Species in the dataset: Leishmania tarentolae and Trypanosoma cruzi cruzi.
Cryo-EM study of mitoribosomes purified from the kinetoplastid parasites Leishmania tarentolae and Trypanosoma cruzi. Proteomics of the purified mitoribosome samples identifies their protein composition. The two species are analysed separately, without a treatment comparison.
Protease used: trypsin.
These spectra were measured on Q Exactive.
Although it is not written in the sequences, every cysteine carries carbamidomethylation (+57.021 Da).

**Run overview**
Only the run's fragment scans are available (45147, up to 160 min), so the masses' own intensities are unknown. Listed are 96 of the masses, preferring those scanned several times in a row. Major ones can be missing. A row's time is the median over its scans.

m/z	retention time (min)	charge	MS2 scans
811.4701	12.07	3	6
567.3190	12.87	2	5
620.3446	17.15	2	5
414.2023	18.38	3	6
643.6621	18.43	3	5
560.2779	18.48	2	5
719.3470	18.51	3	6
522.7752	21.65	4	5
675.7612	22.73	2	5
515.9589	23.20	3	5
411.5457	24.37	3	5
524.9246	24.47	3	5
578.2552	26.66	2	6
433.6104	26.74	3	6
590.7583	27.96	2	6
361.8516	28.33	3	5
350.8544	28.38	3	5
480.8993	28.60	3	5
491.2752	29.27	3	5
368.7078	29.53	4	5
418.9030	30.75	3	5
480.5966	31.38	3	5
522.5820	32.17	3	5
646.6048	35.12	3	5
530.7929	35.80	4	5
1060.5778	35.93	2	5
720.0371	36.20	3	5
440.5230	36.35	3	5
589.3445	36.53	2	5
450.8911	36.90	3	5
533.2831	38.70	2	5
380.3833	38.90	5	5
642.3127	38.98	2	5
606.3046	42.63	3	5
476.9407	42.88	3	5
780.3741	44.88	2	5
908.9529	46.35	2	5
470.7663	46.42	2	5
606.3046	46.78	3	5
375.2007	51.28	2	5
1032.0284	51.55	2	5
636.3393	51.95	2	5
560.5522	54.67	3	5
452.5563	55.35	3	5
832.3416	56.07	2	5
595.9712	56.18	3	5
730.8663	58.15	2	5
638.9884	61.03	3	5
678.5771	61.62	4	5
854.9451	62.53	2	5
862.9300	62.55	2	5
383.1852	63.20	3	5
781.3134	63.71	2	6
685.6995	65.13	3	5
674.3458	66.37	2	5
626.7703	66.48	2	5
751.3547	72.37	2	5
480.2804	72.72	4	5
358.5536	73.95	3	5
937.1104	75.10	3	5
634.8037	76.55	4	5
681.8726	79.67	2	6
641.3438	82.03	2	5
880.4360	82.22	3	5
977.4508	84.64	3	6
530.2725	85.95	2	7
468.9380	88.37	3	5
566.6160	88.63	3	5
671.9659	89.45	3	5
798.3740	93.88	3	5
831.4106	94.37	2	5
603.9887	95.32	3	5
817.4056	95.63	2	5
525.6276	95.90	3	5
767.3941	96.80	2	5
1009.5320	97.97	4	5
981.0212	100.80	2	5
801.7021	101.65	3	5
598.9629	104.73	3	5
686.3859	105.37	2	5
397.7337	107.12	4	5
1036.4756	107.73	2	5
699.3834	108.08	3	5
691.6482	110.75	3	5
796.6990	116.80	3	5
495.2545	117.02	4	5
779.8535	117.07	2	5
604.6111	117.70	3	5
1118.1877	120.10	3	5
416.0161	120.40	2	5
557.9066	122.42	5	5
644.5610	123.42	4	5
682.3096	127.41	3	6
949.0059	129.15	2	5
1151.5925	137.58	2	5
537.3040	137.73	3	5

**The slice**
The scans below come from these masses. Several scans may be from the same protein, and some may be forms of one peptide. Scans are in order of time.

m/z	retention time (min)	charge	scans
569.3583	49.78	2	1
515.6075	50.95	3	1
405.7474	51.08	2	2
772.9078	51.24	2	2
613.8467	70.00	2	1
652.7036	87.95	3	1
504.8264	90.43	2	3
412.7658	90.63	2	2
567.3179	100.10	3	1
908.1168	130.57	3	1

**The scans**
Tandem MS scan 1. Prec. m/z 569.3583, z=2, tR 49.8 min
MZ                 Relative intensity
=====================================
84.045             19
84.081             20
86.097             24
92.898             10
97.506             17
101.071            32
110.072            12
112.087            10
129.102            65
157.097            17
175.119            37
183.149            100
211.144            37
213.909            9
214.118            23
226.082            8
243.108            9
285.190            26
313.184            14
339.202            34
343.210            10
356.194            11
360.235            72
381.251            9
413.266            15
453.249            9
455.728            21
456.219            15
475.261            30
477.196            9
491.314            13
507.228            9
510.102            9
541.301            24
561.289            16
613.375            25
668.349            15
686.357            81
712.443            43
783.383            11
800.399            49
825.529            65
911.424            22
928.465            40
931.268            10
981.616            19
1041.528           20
Matched peaks: 175.119: y1, 613.375: y5, 712.443: y6, 825.529: y7, 413.266: y7++, 981.616: y9, 491.314: y9++, 157.097: b2, 214.118: b3, 313.184: b4, 129.102: a2, 285.190: a4, 84.081: K-NH3 immonium, 86.097: L/I immonium, 112.087: R-NH3 immonium
Best hit: GVGVIVNKPVR
Probability correct: 0.99
Alternative assignments: -

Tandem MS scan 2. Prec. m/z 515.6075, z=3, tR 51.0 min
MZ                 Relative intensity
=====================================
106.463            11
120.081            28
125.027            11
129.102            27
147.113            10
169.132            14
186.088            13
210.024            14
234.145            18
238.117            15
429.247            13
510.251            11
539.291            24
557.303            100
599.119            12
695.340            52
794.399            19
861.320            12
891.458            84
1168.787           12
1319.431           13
Matched peaks: 147.113: y1, 234.145: y2, 510.251: y4, 695.340: y6, 794.399: y7, 891.458: y8, 557.303: b7, 129.102: y1-H2O, 539.291: b7-H2O, 186.088: int. GQ, 120.081: F immonium
Best hit: AGKAATGPPVGQEFSK
Probability correct: 0.90
Alternative assignments: -

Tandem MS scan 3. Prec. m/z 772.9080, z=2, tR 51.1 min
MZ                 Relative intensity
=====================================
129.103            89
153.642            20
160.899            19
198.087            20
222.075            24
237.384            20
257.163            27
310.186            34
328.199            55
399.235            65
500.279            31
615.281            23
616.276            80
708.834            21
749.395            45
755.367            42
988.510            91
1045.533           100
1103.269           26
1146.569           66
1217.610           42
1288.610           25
Matched peaks: 988.510: y9, 1045.533: y10, 1146.569: y11, 1217.610: y12, 257.163: b3, 328.199: b4, 399.235: b5, 500.279: b6, 129.103: y1-H2O, 310.186: b4-H2O
Best hit: AGKAATGPPVGQEFSK
Probability correct: 0.90
Alternative assignments: -

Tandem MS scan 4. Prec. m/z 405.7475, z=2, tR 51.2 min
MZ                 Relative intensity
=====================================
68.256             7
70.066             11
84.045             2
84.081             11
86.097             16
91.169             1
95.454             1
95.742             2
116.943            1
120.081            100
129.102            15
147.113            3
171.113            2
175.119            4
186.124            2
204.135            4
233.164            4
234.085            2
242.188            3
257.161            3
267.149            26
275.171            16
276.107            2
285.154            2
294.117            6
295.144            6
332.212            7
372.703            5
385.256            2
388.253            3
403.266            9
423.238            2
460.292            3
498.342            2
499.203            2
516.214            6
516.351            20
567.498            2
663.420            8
Matched peaks: 147.113: y1, 204.135: y2, 275.171: y3, 403.266: y4, 516.351: y5, 663.420: y6, 332.212: y6++, 295.144: b2, 129.102: y1-H2O, 186.124: y2-H2O, 257.161: y3-H2O, 385.256: y4-H2O, 267.149: a2, 242.188: int. IK, 460.292: int. FIKA, 84.081: K-NH3 immonium, 86.097: L/I immonium, 120.081: F immonium
Best hit: FFIKAGK
Probability correct: 0.99
Alternative assignments: -

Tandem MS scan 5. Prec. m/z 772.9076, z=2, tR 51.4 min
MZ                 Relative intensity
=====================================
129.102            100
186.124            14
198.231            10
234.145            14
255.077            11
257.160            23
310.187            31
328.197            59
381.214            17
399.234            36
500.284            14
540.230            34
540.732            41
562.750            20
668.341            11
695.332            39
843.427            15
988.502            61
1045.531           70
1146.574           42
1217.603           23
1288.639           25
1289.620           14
The same precursor as scan 3 and at about the same time. Shared peaks include scan 3's b3, b4, b5, b6, y9, y10, y11 and y12.
Matched peaks: 234.145: y2, 381.214: y3, 695.332: y6, 988.502: y9, 1045.531: y10, 1146.574: y11, 1217.603: y12, 1288.639: y13, 257.160: b3, 328.197: b4, 399.234: b5, 500.284: b6, 129.102: y1-H2O, 310.187: b4-H2O, 186.124: int. GK
Best hit: AGKAATGPPVGQEFSK
Probability correct: 0.99
Alternative assignments: -

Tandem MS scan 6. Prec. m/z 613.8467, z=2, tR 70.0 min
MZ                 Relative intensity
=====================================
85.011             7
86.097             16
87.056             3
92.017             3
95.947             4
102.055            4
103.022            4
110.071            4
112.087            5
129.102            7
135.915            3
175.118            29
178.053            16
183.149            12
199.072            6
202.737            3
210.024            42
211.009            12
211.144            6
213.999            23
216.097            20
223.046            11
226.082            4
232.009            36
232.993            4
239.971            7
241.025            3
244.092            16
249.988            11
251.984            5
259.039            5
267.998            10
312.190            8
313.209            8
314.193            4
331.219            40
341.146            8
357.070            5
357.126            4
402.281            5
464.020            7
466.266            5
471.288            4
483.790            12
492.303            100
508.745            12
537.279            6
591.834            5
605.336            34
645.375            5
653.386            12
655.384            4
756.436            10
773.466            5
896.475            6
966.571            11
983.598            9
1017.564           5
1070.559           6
Matched peaks: 175.118: y1, 331.219: y2, 773.466: y6, 983.598: y8, 492.303: y8++, 244.092: b2, 341.146: b3, 896.475: b8, 313.209: y2-H2O, 314.193: y2-NH3, 655.384: y5-NH3, 756.436: y6-NH3, 966.571: y8-NH3, 483.790: y8-NH3++, 226.082: b2-H2O, 87.056: a1, 216.097: a2, 605.336: precursor-NH3++, 183.149: int. PI-CO, 211.144: int. PI, 312.190: int. PIT, 653.386: int. PITLID, 86.097: L/I immonium, 102.055: E immonium, 112.087: R-NH3 immonium
Best hit: NEPITLIDRR
Probability correct: 0.99
Alternative assignments: -

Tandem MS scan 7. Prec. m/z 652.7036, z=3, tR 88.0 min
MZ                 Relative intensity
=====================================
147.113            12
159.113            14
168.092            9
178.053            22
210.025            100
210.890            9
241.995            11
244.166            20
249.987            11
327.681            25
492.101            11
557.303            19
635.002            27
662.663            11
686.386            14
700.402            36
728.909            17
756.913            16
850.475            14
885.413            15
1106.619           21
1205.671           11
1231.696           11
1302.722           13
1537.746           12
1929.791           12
Relative to scan 2, the neutral mass is about 411.29 Da heavier. Recurring here: that scan's b7 and y1. Shifted by that mass: that scan's y6 to 1106.619 (y10 here).
Matched peaks: 147.113: y1, 159.113: y3++, 1106.619: y10, 700.402: y13++, 728.909: y14++, 557.303: b7, 327.681: b8++, 850.475: b10
Best hit: AGKAATGPPVGQEFSKLGLK
Probability correct: 0.90
Alternative assignments: -

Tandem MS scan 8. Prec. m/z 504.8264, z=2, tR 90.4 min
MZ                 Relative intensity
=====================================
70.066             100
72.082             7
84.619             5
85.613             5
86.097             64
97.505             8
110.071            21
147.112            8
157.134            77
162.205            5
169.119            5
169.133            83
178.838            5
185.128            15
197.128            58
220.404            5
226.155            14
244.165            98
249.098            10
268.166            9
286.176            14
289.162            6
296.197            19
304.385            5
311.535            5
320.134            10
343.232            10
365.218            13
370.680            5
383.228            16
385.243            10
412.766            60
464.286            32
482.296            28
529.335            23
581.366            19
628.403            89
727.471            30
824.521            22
Matched peaks: 147.112: y1, 244.165: y2, 343.232: y3, 529.335: y5, 628.403: y6, 727.471: y7, 824.521: y8, 412.766: y8++, 185.128: b2, 226.155: y2-H2O, 157.134: a2, 169.133: int. PV-CO, 197.128: int. PV, 268.166: int. VVS-H2O, 286.176: int. VVS, 296.197: int. PVV, 383.228: int. PVVS, 385.243: int. VVSV, 482.296: int. PVVSV, 581.366: int. PVVSVV, 70.066: P immonium, 72.082: V immonium, 86.097: L/I immonium
Best hit: ALPVVSVVPK
Probability correct: 0.99
Alternative assignments: -

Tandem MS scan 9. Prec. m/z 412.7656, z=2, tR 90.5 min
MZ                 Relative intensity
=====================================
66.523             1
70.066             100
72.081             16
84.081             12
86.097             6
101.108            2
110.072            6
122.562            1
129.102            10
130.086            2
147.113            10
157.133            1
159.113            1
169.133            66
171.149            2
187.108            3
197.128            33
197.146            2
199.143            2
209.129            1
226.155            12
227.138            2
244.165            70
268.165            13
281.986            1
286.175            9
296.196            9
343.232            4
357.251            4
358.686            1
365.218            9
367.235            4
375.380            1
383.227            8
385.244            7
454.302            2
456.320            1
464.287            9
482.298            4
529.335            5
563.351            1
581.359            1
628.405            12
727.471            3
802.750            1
Compared with scan 8, the neutral mass is about 184.12 Da lighter. Recurring here: that scan's y1, y2, y3, y5, y6 and y7.
Matched peaks: 147.113: y1, 244.165: y2, 343.232: y3, 529.335: y5, 628.405: y6, 727.471: y7, 197.128: b2, 296.196: b3, 383.227: b4, 482.298: b5, 581.359: b6, 129.102: y1-H2O, 130.086: y1-NH3, 226.155: y2-H2O, 227.138: y2-NH3, 365.218: b4-H2O, 464.287: b5-H2O, 563.351: b6-H2O, 169.133: a2, 454.302: a5, 159.113: int. VS-CO, 171.149: int. VV-CO, 187.108: int. VS, 199.143: int. VV, 268.165: int. VVS-H2O, 286.175: int. VVS, 385.244: int. VVSV, 70.066: P immonium, 72.081: V immonium, 84.081: K-NH3 immonium, 101.108: K immonium
Best hit: PVVSVVPK
Probability correct: 0.99
Alternative assignments: -

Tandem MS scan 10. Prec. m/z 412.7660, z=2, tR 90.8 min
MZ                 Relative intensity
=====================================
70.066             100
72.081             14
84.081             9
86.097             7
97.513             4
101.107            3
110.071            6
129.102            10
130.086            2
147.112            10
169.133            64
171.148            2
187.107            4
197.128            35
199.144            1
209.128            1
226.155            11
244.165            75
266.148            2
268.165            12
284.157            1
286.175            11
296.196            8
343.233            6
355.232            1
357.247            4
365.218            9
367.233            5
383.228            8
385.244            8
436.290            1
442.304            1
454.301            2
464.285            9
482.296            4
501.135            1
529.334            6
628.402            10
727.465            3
The same precursor as scan 9 and at about the same time. Shared peaks include scan 9's b4, b5, y1, y2, y3, y5, y6 and y7.
Matched peaks: 147.112: y1, 244.165: y2, 343.233: y3, 442.304: y4, 529.334: y5, 628.402: y6, 727.465: y7, 197.128: b2, 296.196: b3, 383.228: b4, 482.296: b5, 129.102: y1-H2O, 130.086: y1-NH3, 226.155: y2-H2O, 355.232: y7-H2O++, 365.218: b4-H2O, 464.285: b5-H2O, 169.133: a2, 454.301: a5, 171.148: int. VV-CO, 187.107: int. VS, 199.144: int. VV, 268.165: int. VVS-H2O, 286.175: int. VVS, 385.244: int. VVSV, 70.066: P immonium, 72.081: V immonium, 84.081: K-NH3 immonium, 101.107: K immonium
Best hit: PVVSVVPK
Probability correct: 0.99
Alternative assignments: -

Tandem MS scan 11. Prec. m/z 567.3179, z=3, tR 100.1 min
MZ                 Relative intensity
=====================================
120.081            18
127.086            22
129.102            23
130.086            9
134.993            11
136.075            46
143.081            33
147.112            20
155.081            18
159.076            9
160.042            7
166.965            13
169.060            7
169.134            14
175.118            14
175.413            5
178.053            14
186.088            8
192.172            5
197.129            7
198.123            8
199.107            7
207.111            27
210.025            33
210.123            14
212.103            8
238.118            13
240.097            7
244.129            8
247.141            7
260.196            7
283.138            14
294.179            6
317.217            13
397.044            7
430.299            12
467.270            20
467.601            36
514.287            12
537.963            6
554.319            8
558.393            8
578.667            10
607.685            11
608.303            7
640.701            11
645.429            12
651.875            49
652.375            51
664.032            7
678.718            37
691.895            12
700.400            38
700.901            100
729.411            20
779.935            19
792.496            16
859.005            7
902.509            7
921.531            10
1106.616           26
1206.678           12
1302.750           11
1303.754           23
Against scan 7, this peptide measures about 256.16 Da lighter. Recurring here: that scan's y1, y10 and y13++.
Matched peaks: 147.112: y1, 260.196: y2, 317.217: y3, 430.299: y4, 558.393: y5, 645.429: y6, 792.496: y7, 921.531: y8, 1106.616: y10, 1302.750: y12, 651.875: y12++, 700.400: y13++, 143.081: b2, 244.129: b3, 129.102: y1-H2O, 130.086: y1-NH3, 691.895: y13-NH3++, 283.138: b4-H2O, 294.179: int. PPV, 608.303: int. PPVGQE, 120.081: F immonium, 652.375: y12++ 13C
Best hit: AATGPPVGQEFSKLGLK
Probability correct: 0.99
Alternative assignments: -

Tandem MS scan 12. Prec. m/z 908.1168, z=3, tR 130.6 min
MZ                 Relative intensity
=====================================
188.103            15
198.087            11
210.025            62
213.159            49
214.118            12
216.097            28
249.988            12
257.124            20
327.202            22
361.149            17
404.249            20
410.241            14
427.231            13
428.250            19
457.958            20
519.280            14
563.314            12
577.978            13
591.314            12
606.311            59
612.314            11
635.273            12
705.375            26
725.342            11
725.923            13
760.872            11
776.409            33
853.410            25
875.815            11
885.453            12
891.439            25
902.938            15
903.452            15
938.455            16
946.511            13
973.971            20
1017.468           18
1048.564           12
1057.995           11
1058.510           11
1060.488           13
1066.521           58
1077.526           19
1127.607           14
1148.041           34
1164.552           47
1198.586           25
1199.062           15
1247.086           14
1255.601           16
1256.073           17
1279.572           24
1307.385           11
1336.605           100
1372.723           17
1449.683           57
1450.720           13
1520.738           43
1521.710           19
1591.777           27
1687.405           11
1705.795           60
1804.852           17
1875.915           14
Matched peaks: 404.249: y3, 519.280: y4, 606.311: y5, 705.375: y6, 891.439: y8, 1077.526: y9, 1164.552: y10, 1279.572: y11, 1336.605: y12, 1449.683: y13, 725.342: y13++, 1520.738: y14, 760.872: y14++, 1591.777: y15, 1705.795: y16, 853.410: y16++, 1804.852: y17, 902.938: y17++, 1875.915: y18, 938.455: y18++, 973.971: y19++, 1066.521: y21++, 1148.041: y22++, 1198.586: y23++, 1255.601: y24++, 213.159: b2, 327.202: b3, 428.250: b4, 591.314: b5, 776.409: b7, 1060.488: y9-NH3, 1057.995: y21-NH3++, 1247.086: y24-NH3++, 410.241: b4-H2O, 188.103: int. NT-CO, 198.087: int. NT-H2O, 214.118: int. VN, 216.097: int. NT, 257.124: int. GQA
Best hit: LVNTYGQAAVNAALGDSWDAVSDKEK
Probability correct: 0.99
Alternative assignments: -

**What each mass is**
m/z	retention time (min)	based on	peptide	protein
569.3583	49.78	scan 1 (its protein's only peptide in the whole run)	GVGVIVNKPVR	Putative ribosomal protein L21E (60S) (A0A2V2WS46) (rests on one peptide)
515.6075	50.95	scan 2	AGKAATGPPVGQEFSK	Ribosomal protein L11, putative (A0A640KJI4)
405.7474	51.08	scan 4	FFIKAGK	Ribosomal protein L11, putative (A0A640KJI4)
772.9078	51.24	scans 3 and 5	AGKAATGPPVGQEFSK	Ribosomal protein L11, putative (A0A640KJI4)
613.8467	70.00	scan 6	NEPITLIDRR	Uncharacterized protein (A0A2V2VP10)
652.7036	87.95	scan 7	AGKAATGPPVGQEFSKLGLK	Ribosomal protein L11, putative (A0A640KJI4)
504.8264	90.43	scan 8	ALPVVSVVPK	Uncharacterized protein (A0A2V2VP10)
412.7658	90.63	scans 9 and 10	PVVSVVPK	Uncharacterized protein (A0A2V2VP10)
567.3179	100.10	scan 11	AATGPPVGQEFSKLGLK	Ribosomal protein L11, putative (A0A640KJI4)
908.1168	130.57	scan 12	LVNTYGQAAVNAALGDSWDAVSDKEK	Uncharacterized protein (A0A2V2VP10)

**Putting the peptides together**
- Scans 2, 3, 4, 5, 7 and 11: 4 peptides of Ribosomal protein L11, putative (LtaPh_2722900, A0A640KJI4, Leishmania tarentolae). These scans cover residues 55-78 of its 345 residues.
- Scans 6, 8, 9, 10 and 12: 4 peptides of Uncharacterized protein (C3747_247g25, A0A2V2VP10, Trypanosoma cruzi). These scans cover residues 51-60, 126-151 and 164-173 of its 193 residues.